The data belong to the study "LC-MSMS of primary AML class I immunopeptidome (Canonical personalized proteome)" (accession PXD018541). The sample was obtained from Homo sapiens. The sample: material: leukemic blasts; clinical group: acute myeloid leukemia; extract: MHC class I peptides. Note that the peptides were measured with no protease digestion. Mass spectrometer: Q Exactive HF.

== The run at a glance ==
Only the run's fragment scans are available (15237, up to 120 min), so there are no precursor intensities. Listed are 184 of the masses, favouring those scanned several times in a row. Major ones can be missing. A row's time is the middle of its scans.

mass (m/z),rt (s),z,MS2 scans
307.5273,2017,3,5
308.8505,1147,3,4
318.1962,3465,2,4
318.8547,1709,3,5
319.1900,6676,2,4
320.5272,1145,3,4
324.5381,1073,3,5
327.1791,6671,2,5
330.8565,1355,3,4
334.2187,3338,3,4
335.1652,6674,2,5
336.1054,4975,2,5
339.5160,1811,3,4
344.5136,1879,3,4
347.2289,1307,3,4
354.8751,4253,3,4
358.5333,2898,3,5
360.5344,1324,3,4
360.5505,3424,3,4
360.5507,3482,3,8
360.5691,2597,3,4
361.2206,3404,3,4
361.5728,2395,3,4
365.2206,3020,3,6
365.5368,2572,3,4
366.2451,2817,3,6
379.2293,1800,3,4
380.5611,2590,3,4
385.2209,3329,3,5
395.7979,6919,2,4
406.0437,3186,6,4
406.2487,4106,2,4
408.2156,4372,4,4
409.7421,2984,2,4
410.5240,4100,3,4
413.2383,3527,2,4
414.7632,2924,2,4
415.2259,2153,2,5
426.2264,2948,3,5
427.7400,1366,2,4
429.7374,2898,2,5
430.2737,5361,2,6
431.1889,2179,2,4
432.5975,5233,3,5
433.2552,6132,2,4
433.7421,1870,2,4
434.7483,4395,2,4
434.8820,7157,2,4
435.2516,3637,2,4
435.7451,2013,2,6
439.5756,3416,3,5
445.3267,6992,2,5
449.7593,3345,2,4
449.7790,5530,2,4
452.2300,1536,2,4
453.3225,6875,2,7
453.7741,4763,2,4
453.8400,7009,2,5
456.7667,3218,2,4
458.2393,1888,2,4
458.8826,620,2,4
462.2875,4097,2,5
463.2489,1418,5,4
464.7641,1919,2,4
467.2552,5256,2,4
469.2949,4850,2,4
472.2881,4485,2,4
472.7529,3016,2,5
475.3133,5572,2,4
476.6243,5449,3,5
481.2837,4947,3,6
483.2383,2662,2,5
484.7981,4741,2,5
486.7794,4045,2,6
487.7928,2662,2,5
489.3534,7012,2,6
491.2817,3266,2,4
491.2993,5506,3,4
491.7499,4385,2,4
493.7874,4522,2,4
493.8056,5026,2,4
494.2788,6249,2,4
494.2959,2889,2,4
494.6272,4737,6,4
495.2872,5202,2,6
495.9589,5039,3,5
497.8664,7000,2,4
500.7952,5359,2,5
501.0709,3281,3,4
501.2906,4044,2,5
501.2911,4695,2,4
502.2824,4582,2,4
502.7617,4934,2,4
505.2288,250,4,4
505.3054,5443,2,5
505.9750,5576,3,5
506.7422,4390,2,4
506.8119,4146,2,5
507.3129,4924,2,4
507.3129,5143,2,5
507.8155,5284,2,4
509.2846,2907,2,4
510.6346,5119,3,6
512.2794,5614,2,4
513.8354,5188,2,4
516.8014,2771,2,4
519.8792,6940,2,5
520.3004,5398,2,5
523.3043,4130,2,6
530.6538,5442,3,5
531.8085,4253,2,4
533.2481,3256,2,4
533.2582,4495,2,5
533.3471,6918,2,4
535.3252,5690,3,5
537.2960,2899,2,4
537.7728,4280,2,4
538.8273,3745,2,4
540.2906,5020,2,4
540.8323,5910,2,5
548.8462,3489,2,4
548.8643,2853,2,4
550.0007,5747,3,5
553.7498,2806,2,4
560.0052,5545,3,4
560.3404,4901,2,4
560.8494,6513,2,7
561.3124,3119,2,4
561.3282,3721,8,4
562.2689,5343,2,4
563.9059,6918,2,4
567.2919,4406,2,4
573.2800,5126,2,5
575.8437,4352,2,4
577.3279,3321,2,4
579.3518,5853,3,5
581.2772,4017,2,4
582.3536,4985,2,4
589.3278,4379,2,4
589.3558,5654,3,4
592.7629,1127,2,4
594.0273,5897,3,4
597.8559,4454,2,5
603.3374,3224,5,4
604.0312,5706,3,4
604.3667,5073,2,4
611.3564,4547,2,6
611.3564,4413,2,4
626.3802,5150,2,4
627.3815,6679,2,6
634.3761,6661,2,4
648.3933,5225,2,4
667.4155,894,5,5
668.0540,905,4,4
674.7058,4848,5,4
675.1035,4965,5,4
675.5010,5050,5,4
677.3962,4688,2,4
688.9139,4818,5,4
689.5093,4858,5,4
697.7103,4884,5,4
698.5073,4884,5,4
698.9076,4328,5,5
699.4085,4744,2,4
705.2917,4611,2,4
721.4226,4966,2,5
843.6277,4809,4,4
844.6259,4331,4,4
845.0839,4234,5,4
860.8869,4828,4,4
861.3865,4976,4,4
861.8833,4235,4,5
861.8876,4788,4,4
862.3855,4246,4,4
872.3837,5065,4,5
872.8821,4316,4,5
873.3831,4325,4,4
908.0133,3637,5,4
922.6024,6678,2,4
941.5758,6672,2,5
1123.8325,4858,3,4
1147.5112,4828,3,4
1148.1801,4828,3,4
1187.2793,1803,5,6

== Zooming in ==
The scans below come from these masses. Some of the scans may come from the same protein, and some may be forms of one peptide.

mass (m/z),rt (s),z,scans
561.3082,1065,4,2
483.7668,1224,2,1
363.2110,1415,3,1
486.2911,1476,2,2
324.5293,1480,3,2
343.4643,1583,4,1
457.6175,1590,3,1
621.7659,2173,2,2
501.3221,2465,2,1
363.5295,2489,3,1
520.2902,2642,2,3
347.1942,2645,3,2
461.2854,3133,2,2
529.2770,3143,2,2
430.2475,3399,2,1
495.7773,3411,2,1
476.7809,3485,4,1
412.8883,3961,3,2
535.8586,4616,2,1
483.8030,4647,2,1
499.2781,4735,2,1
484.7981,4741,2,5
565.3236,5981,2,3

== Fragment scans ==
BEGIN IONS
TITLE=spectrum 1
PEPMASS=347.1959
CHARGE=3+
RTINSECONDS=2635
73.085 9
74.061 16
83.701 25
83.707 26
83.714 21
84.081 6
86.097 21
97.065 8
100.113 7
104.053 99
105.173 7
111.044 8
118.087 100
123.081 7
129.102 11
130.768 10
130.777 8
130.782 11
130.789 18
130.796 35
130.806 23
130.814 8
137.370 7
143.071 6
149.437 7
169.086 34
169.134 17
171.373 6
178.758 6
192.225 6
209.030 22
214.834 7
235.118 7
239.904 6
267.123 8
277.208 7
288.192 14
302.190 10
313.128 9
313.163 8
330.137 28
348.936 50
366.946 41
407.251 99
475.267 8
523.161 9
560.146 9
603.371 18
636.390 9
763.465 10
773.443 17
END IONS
Suggested sequence: RIHPVSTMV [0.90]
Fragment annotation: T immonium 74.061, L/I immonium 86.097, M immonium 104.053, y1 118.087, b5++ 302.190, b3 407.251, b5 603.371, b7-H2O 773.443

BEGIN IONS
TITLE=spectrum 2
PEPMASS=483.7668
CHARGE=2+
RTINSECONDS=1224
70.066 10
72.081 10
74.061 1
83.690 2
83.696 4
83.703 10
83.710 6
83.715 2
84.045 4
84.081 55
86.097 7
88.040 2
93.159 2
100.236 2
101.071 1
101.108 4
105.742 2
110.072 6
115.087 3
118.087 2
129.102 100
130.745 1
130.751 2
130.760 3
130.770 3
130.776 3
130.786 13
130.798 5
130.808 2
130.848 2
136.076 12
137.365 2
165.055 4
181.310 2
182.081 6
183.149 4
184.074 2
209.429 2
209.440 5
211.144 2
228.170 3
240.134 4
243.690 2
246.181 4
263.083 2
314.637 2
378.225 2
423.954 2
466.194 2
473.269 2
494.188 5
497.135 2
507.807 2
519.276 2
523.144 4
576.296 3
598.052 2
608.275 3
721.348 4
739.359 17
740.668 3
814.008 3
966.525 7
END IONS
Suggested sequence: KVYGSGEKV [0.99]
Fragment annotation: V immonium 72.081, E-H2O immonium 84.045, K-NH3 immonium 84.081, a1 101.108, y1 118.087, Y immonium 136.076, b2-NH3 211.144, b2 228.170, y2 246.181, y5 519.276, y6 576.296, b7 721.348, y7 739.359, parent 966.525

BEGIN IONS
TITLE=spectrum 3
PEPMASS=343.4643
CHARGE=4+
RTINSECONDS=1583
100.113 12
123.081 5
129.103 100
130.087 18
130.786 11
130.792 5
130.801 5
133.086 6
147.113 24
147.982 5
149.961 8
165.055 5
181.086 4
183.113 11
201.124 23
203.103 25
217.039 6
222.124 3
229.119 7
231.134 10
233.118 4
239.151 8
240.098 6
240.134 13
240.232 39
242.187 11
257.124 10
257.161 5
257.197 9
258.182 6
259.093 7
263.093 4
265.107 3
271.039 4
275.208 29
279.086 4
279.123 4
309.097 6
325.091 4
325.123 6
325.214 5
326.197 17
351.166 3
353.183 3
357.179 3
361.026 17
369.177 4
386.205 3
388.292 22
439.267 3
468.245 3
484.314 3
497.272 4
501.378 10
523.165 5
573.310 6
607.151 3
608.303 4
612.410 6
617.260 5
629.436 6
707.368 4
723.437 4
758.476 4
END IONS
Suggested sequence: KQKEVEQLIKK [0.98]
Fragment annotation: y1-H2O 129.103, y1-NH3 130.087, y1 147.113, b2-H2O 239.151, b2-NH3 240.134, b2 257.161, y2-H2O 257.197, y2-NH3 258.182, y2 275.208, internal VEQ 357.179, internal QKE 386.205, y3 388.292, b4-NH3 497.272, y4 501.378, y5-NH3 612.410, y5 629.436, y6 758.476

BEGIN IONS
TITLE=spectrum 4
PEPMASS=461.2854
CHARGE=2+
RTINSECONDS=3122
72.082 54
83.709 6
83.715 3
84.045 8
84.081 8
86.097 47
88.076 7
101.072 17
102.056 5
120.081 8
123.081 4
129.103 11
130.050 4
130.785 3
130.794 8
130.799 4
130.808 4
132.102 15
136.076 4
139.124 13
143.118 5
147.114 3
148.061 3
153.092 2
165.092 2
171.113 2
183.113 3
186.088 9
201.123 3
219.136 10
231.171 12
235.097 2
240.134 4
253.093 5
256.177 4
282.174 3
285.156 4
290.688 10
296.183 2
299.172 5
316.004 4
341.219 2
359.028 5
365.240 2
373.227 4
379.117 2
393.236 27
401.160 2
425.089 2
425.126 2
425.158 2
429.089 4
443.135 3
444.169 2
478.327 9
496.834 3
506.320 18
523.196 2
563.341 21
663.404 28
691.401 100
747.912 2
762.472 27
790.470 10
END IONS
Suggested sequence: RVHIGQVI [0.99]
Fragment annotation: V immonium 72.082, Q-NH3 immonium 84.045, L/I immonium 86.097, Q immonium 101.072, y1 132.102, internal IG-CO 143.118, internal IG 171.113, internal GQ 186.088, y2 231.171, b2 256.177, b5++ 282.174, internal GQV 285.156, internal IGQ 299.172, y3-H2O 341.219, a3 365.240, b3 393.236, a4 478.327, b4 506.320, b5 563.341, a6 663.404, b6 691.401, a7 762.472, b7 790.470

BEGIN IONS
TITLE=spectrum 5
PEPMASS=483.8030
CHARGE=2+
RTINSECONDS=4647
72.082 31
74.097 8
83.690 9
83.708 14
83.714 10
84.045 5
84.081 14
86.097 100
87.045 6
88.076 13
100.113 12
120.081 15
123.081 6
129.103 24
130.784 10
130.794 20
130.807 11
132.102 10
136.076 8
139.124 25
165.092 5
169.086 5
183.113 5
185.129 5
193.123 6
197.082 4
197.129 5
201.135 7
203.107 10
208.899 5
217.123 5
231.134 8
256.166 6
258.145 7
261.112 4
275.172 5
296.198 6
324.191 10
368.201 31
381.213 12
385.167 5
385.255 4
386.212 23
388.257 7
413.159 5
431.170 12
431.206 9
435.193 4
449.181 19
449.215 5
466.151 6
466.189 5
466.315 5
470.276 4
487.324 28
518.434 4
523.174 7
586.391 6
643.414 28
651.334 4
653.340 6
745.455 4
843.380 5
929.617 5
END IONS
Suggested sequence: PVPSVVKQI [0.95]
Fragment annotation: V immonium 72.082, Q-NH3 immonium 84.045, K-NH3 immonium 84.081, L/I immonium 86.097, y1 132.102, b2 197.129, b4 381.213, y3 388.257, y4 487.324, y5 586.391

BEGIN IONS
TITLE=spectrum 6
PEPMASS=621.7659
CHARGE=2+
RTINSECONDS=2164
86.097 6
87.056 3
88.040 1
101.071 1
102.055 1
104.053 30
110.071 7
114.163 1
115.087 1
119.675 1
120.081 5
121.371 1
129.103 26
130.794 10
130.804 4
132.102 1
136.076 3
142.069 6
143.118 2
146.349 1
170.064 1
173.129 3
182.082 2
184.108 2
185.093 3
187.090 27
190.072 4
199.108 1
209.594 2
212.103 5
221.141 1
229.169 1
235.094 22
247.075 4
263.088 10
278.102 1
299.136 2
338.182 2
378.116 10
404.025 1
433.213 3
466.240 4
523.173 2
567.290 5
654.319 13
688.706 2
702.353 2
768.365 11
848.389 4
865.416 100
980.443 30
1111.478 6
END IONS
Suggested sequence: MMDPNSTQRY [0.99]
Fragment annotation: N immonium 87.056, D immonium 88.040, Q immonium 101.071, M immonium 104.053, Y immonium 136.076, y1 182.082, internal PN-CO 184.108, internal PN 212.103, a2 235.094, internal MD 247.075, b2 263.088, internal PNS 299.136, y2 338.182, b3 378.116, y7++ 433.213, y3 466.240, y4 567.290, y5 654.319, y6 768.365, y7-NH3 848.389, y7 865.416, y8 980.443, y9 1111.478

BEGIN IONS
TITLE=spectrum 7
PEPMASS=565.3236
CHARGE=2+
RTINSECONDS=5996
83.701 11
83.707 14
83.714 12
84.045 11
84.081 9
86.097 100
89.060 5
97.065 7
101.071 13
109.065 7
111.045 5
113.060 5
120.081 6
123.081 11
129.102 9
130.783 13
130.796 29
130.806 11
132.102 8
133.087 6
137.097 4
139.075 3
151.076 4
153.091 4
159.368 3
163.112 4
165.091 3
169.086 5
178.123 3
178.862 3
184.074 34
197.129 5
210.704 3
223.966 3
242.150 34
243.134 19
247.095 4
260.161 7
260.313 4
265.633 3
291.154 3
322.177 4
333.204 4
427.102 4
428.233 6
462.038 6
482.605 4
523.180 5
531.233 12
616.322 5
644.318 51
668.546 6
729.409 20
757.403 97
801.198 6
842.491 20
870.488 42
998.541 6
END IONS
Suggested sequence: RQDMLILQI [0.95]
Fragment annotation: Q-NH3 immonium 84.045, L/I immonium 86.097, Q immonium 101.071, y1 132.102, y2-H2O 242.150, y2-NH3 243.134, y2 260.161, b4 531.233, a5 616.322, b5 644.318, a6 729.409, b6 757.403, a7 842.491, b7 870.488, b8 998.541

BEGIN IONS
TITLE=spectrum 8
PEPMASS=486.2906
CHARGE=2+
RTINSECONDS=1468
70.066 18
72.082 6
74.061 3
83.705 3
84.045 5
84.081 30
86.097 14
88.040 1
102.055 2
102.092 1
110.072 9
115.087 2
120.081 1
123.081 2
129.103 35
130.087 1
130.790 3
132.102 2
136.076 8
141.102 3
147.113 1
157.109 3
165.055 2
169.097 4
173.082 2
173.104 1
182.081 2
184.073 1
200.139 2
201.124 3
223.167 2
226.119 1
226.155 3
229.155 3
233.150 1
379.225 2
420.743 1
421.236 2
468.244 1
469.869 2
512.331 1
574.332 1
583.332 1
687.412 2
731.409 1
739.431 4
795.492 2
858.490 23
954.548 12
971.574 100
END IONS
Suggested sequence: RQIGQRTI [0.90]
Fragment annotation: T immonium 74.061, Q-NH3 immonium 84.045, L/I immonium 86.097, y1 132.102, y2 233.150, b7++ 420.743, y5 574.332, b5 583.332, y6 687.412, b6 739.431, parent 971.574

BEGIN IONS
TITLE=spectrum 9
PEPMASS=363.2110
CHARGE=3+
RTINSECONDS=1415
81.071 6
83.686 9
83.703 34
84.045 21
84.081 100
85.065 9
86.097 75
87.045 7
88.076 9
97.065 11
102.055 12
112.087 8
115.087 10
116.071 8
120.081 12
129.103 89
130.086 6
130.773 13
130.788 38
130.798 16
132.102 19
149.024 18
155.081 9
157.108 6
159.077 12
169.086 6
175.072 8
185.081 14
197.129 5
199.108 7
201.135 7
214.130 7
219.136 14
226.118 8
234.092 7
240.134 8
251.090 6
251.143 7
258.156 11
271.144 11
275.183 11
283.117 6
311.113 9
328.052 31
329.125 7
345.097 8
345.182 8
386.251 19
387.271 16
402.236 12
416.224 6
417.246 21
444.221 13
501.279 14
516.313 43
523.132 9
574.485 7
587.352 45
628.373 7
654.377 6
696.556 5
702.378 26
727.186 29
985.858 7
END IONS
Suggested sequence: RTKDAVREL [0.99]
Fragment annotation: E-H2O immonium 84.045, K-NH3 immonium 84.081, L/I immonium 86.097, E immonium 102.055, R-NH3 immonium 112.087, y1 132.102, b4++ 251.143, b2 258.156, b3 386.251, y3 417.246, b4 501.279, y4 516.313, y5 587.352, y6 702.378

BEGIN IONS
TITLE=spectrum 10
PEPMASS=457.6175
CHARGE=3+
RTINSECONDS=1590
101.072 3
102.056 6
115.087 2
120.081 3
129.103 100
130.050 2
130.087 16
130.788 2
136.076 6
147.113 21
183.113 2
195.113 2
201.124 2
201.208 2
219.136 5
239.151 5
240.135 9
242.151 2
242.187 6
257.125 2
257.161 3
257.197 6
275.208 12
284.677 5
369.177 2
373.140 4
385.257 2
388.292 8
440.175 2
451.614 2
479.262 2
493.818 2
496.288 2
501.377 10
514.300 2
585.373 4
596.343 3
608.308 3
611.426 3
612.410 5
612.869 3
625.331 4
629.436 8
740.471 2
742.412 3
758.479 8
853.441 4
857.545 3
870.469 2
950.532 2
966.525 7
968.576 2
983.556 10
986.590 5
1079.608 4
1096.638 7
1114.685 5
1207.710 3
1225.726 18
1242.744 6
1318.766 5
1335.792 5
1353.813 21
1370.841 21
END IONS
Same neutral mass as scan 3, in a different charge state and at about the same time. Recurring here: scan 3's b2, y1, y2, y3, y4, y5 and y6.
Suggested sequence: KQKEVEQLIKK [0.99]
Fragment annotation: Q immonium 101.072, E immonium 102.056, b2-H2O++ 120.081, y1-H2O 129.103, y1-NH3 130.087, y1 147.113, b2-H2O 239.151, b2-NH3 240.135, internal QL 242.151, internal IK 242.187, b2 257.161, y2-H2O 257.197, y2 275.208, b3 385.257, y3 388.292, parent-H2O+++ 451.614, b4-H2O 496.288, y4 501.377, b4 514.300, b5-NH3 596.343, y5-NH3 612.410, b10++ 612.869, y5 629.436, y6-H2O 740.471, b6 742.412, y6 758.479, b7-NH3 853.441, y7 857.545, b7 870.469, b8-NH3 966.525, y8-H2O 968.576, b8 983.556, y8 986.590, b9-NH3 1079.608, b9 1096.638, y9 1114.685, b10-NH3 1207.710, y10-NH3 1225.726, y10 1242.744, parent 1370.841

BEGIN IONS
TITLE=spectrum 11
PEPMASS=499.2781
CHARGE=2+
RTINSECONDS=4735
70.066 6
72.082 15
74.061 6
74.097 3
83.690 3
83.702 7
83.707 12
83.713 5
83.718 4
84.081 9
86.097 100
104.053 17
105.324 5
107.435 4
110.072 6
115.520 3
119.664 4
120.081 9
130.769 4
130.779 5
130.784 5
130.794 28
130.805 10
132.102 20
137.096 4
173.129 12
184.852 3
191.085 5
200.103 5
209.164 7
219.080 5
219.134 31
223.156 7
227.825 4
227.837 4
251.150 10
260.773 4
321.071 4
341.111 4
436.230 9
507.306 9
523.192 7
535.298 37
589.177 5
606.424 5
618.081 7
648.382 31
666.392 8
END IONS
Suggested sequence: HIGQVIMSI [0.99]
Fragment annotation: V immonium 72.082, L/I immonium 86.097, M immonium 104.053, H immonium 110.072, y1 132.102, internal MS-CO 191.085, internal MS 219.080, y2 219.134, a2 223.156, b2 251.150, b4 436.230, a5 507.306, b5 535.298, b6 648.382

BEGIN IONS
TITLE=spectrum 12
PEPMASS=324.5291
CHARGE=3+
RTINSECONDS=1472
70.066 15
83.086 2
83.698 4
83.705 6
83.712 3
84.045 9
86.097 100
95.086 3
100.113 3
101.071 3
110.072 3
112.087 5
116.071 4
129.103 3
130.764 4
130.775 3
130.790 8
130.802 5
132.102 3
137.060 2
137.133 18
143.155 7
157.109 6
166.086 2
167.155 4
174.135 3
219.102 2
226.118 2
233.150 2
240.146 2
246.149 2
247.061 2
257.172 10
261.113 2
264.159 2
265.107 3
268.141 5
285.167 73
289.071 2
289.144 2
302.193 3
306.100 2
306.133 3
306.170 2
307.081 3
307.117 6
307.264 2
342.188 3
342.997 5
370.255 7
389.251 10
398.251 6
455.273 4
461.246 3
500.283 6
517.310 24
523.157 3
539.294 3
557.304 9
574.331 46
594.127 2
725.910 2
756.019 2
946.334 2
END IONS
Same neutral mass as scan 8, in a different charge state and at about the same time. The peaks in common include scan 8's y1, y2 and y5.
Suggested sequence: RQIGQRTI [0.99]
Fragment annotation: Q-NH3 immonium 84.045, L/I immonium 86.097, Q immonium 101.071, R-NH3 immonium 112.087, y1 132.102, y2 233.150, a2 257.172, b2-NH3 268.141, b2 285.167, internal GQR 342.188, a3 370.255, y3 389.251, b3 398.251, b4 455.273, y4-NH3 500.283, y4 517.310, y5-NH3 557.304, y5 574.331

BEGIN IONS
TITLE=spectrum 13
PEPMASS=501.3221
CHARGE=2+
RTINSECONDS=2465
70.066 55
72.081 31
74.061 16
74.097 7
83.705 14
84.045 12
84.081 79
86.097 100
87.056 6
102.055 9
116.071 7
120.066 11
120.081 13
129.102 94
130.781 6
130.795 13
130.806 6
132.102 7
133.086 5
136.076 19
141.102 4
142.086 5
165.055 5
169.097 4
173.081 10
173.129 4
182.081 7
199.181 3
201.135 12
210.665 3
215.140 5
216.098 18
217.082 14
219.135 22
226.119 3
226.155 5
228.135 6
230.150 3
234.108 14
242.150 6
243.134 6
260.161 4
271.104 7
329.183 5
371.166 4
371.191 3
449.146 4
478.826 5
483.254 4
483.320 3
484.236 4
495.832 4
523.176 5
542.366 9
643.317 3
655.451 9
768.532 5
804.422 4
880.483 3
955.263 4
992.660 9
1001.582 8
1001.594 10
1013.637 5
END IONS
Suggested sequence: KTKAIILNT [0.99]
Fragment annotation: T immonium 74.061, K-NH3 immonium 84.081, L/I immonium 86.097, N immonium 87.056, y1-H2O 102.055, y1 120.066, y2-H2O 216.098, y2-NH3 217.082, b2 230.150, y2 234.108, y3-H2O 329.183, b5 542.366, b6 655.451, b7 768.532

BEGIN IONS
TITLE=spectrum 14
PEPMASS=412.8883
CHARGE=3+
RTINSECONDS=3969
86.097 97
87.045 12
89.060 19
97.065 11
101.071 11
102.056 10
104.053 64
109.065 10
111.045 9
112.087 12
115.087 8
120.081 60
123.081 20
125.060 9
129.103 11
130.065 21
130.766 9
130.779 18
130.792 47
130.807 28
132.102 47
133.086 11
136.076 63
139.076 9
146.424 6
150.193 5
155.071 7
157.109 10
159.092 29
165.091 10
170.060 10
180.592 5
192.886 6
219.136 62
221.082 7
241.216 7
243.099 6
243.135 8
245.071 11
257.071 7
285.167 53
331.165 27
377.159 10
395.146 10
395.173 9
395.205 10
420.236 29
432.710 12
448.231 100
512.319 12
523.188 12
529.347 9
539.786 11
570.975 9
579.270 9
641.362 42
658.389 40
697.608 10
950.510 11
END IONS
Suggested sequence: RQYMERLQL [0.99]
Fragment annotation: L/I immonium 86.097, Q immonium 101.071, E immonium 102.056, M immonium 104.053, R-NH3 immonium 112.087, y1 132.102, Y immonium 136.076, y2-NH3 243.135, b2 285.167, a3 420.236, b6++ 432.710, b3 448.231, y4-NH3 512.319, y4 529.347, b4 579.270, y5-NH3 641.362, y5 658.389

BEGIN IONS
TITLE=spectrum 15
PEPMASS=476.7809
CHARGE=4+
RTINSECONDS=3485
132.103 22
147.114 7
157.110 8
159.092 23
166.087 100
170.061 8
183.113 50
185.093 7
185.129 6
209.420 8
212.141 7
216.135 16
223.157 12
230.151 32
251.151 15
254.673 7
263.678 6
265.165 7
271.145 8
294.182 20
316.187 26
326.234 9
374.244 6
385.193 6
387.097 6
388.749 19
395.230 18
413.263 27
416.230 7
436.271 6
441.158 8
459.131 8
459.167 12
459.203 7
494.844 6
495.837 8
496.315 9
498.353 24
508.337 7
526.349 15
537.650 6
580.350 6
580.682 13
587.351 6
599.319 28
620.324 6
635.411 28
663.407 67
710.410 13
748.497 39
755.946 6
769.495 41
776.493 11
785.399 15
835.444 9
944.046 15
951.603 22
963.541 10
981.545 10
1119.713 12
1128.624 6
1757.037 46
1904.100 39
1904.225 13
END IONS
Suggested sequence: RQKIHISKKWGFTKF [0.99]
Fragment annotation: W immonium 159.092, y1 166.087, b4-H2O++ 254.673, b4++ 263.678, y2 294.182, b6++ 388.749, y3 395.230, b3 413.263, b8++ 496.315, a4 498.353, b4-H2O 508.337, b4 526.349, b13+++ 537.650, b14+++ 580.350, y5 599.319, a5 635.411, b5 663.407, a6 748.497, b6 776.493, y6 785.399, b9 1119.713, y9 1128.624, parent 1904.100

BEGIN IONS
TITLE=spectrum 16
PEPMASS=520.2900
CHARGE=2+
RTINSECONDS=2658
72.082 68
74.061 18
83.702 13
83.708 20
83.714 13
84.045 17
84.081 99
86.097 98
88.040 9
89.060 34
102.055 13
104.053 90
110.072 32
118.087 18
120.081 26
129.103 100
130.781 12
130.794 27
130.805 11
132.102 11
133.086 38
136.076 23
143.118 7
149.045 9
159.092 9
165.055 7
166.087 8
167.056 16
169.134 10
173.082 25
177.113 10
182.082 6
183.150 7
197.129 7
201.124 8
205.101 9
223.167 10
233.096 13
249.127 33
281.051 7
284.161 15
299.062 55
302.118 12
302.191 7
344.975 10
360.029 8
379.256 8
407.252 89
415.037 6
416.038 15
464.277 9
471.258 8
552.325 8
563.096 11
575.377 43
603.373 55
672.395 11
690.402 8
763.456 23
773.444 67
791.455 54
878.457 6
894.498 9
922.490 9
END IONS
The same neutral mass as scan 1, at another charge and at about the same time. Recurring here: that scan's b3, b5, b5++ and y1.
Suggested sequence: RIHPVSTMV [0.99]
Fragment annotation: V immonium 72.082, T immonium 74.061, L/I immonium 86.097, M immonium 104.053, H immonium 110.072, y1 118.087, internal PV-CO 169.134, internal PV 197.129, internal TM-CO 205.101, internal TM 233.096, y2 249.127, internal PVS 284.161, b5++ 302.191, a3 379.256, b3 407.252, a5 575.377, b5 603.373, b6-H2O 672.395, b6 690.402, a7 763.456, b7-H2O 773.444, b7 791.455, a8 894.498, b8 922.490

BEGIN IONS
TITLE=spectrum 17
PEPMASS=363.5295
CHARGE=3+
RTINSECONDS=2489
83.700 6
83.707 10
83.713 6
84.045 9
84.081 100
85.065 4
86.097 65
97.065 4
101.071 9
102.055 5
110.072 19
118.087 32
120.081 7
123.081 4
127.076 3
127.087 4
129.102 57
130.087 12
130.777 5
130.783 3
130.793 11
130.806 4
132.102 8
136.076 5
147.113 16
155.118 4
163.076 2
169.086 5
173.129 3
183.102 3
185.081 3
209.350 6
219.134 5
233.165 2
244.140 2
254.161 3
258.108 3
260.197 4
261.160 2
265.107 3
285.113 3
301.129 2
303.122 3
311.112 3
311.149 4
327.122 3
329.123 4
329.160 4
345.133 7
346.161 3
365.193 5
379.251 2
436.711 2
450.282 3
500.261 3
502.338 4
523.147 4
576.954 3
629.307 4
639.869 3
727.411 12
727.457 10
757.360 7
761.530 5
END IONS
Suggested sequence: KAYHEQLTV [0.99]
Fragment annotation: E-H2O immonium 84.045, K-NH3 immonium 84.081, L/I immonium 86.097, Q immonium 101.071, E immonium 102.055, H immonium 110.072, y1 118.087, Y immonium 136.076, y2 219.134, y7-NH3++ 436.711, b4 500.261, b5 629.307, b6 757.360

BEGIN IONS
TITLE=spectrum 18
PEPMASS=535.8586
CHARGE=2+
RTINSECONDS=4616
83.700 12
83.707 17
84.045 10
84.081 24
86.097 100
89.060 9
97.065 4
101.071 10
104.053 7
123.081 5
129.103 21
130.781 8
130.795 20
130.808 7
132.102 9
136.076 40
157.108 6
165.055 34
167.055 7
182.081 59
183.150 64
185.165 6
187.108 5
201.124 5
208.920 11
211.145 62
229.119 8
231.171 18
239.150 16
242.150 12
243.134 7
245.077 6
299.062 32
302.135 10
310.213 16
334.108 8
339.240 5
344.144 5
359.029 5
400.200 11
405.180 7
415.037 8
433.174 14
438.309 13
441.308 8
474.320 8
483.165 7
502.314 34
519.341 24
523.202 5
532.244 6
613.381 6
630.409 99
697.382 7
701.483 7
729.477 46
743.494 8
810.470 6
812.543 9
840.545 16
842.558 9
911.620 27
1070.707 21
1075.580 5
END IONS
Suggested sequence: RVFVKPLVL [0.99]
Fragment annotation: K-NH3 immonium 84.081, L/I immonium 86.097, y1 132.102, y2 231.171, b2-NH3 239.150, internal PLV 310.213, internal KPL 339.240, internal VKPL 438.309, y4 441.308, a4 474.320, b4 502.314, b5-NH3 613.381, b5 630.409, b7 840.545, parent 1070.707

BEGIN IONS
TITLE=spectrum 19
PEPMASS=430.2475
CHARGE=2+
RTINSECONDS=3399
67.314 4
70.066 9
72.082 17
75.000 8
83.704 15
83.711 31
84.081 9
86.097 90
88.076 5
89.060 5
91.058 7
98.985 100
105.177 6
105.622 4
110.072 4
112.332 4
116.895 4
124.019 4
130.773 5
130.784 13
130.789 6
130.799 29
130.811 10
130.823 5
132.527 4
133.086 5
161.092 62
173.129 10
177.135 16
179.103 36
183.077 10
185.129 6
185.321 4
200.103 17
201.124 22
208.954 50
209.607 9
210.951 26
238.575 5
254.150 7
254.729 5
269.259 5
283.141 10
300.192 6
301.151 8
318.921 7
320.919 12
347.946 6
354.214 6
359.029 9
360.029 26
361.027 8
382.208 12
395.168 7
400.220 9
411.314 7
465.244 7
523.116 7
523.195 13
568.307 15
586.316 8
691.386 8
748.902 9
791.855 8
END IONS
Suggested sequence: AQTVVSLAA [0.99]
Fragment annotation: V immonium 72.082, L/I immonium 86.097, y2 161.092, b2-NH3 183.077, b2 200.103, b3-H2O 283.141, internal TVV 300.192, b3 301.151, b4-H2O 382.208, b4 400.220, b6-H2O 568.307, b6 586.316

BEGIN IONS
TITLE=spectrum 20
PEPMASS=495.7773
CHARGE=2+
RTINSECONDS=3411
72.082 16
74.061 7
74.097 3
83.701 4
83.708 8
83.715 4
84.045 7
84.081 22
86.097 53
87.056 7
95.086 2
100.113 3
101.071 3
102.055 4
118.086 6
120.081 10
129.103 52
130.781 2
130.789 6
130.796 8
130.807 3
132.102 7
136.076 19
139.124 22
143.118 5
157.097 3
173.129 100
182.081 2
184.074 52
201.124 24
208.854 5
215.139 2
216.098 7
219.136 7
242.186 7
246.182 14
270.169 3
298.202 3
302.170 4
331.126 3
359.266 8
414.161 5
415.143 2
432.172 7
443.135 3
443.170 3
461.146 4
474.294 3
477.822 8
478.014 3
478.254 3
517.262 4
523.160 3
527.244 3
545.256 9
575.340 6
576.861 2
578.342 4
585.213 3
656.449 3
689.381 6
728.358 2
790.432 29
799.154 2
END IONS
Suggested sequence: SLTNTDLKV [0.99]
Fragment annotation: V immonium 72.082, T immonium 74.061, K-NH3 immonium 84.081, L/I immonium 86.097, N immonium 87.056, y1 118.086, a2 173.129, b2 201.124, internal LT 215.139, internal TN 216.098, internal LK 242.186, y2 246.182, b3 302.170, internal NTD 331.126, y3 359.266, internal TNTD 432.172, y4 474.294, b5 517.262, y5 575.340, y6 689.381, y7 790.432

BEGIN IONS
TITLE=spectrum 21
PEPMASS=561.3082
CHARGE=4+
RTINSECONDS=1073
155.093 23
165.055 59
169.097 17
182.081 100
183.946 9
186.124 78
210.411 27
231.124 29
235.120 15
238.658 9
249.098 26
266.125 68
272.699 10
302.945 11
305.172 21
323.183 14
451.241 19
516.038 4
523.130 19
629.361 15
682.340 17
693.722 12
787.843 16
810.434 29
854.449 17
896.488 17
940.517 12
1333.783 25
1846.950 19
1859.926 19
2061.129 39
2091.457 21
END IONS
Suggested sequence: GKHQPHKVTQYKKGKDSLY [0.90]
Fragment annotation: b2-NH3 169.097, y1 182.081, b2 186.124, internal PH 235.120, internal HQ 266.125, b3-H2O 305.172, b3 323.183, b4 451.241, y6 682.340, y7 810.434, y15++ 896.488, b18 2061.129

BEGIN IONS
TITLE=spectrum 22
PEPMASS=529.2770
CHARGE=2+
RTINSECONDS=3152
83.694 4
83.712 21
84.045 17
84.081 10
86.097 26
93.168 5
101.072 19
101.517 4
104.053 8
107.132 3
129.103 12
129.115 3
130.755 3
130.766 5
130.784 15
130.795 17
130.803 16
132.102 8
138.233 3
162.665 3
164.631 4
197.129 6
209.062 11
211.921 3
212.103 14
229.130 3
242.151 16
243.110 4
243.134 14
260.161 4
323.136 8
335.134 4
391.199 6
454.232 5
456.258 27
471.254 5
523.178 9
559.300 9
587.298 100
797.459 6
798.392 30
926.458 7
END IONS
Suggested sequence: VRAEMPNQL [0.99]
Fragment annotation: E-H2O immonium 84.045, L/I immonium 86.097, Q immonium 101.072, M immonium 104.053, R immonium 129.115, y1 132.102, internal PN 212.103, y2-H2O 242.151, internal NQ 243.110, y2-NH3 243.134, y2 260.161, y4-NH3 454.232, b4 456.258, y4 471.254, a5 559.300, b5 587.298, b7 798.392, b8 926.458

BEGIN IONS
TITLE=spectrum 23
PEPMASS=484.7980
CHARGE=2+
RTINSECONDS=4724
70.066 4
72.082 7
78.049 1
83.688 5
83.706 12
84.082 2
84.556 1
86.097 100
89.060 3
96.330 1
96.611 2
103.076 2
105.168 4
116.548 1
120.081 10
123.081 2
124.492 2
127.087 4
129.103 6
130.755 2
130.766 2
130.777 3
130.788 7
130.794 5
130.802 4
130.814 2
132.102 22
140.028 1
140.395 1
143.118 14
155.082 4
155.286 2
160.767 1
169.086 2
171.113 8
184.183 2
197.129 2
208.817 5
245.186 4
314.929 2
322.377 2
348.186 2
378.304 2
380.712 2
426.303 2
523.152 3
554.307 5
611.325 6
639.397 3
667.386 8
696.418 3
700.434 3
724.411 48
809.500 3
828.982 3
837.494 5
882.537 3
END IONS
Suggested sequence: GPRTAALGLL [0.85]
Fragment annotation: P immonium 70.066, L/I immonium 86.097, a2 127.087, y1 132.102, internal LG-CO 143.118, b2 155.082, internal LG 171.113, y2 245.186, b6 554.307, a7 639.397, b7 667.386, a8 696.418, b8 724.411, a9 809.500, b9 837.494

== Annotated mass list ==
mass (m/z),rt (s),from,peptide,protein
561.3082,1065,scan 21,GKHQPHKVTQYKKGKDSLY,RPL36A (or a close relative)
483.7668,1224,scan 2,KVYGSGEKV,TXNIP
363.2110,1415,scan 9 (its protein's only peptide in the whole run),RTKDAVREL,TAOK1 (or a close relative) (rests on one peptide)
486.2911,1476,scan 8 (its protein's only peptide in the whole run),RQIGQRTI,COX7A2 (rests on one peptide)
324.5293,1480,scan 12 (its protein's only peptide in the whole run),RQIGQRTI,COX7A2 (rests on one peptide)
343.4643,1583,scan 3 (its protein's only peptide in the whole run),KQKEVEQLIKK,PSMA4 (rests on one peptide)
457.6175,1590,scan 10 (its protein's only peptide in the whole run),KQKEVEQLIKK,PSMA4 (rests on one peptide)
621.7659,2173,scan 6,MMDPNSTQRY,XPO5
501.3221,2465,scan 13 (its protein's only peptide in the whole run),KTKAIILNT,KYAT3 (rests on one peptide)
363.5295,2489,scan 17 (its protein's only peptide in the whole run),KAYHEQLTV,TUBA1C (rests on one peptide)
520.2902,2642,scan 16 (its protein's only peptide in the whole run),RIHPVSTMV,LDHB (rests on one peptide)
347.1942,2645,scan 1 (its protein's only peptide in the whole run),RIHPVSTMV,LDHB (rests on one peptide)
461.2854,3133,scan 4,RVHIGQVI,RPL10L (or a close relative)
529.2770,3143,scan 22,VRAEMPNQL,PIK3CG
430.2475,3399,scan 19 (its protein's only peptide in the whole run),AQTVVSLAA,CEBPD (rests on one peptide)
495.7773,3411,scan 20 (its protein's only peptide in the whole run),SLTNTDLKV,MED16 (rests on one peptide)
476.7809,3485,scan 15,RQKIHISKKWGFTKF,RPL10L (or a close relative)
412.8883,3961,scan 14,RQYMERLQL,MTX1
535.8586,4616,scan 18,RVFVKPLVL,XPO5
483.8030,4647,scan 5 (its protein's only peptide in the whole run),PVPSVVKQI,RAPH1 (rests on one peptide)
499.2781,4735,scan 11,HIGQVIMSI,RPL10L (or a close relative)
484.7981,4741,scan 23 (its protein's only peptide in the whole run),GPRTAALGLL,RCN2 (rests on one peptide)
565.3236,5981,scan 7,RQDMLILQI,PIK3CG

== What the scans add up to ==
- Scans 4, 11 and 15: 3 peptides of Ribosomal protein uL16-like (RPL10L, Q96L21). These scans cover residues 128-138 and 162-176 of its 214 residues. Each could also come from a close relative.
- Scans 6 and 18: 2 peptides of Exportin-5 (XPO5, Q9HAV4). These scans cover residues 20-29 and 893-901 of its 1204 residues.
- Scans 7 and 22: 2 peptides of Phosphatidylinositol 4,5-bisphosphate 3-kinase catalytic subunit gamma isoform (PIK3CG, P48736). These scans cover residues 543-551 and 839-847 of its 1102 residues.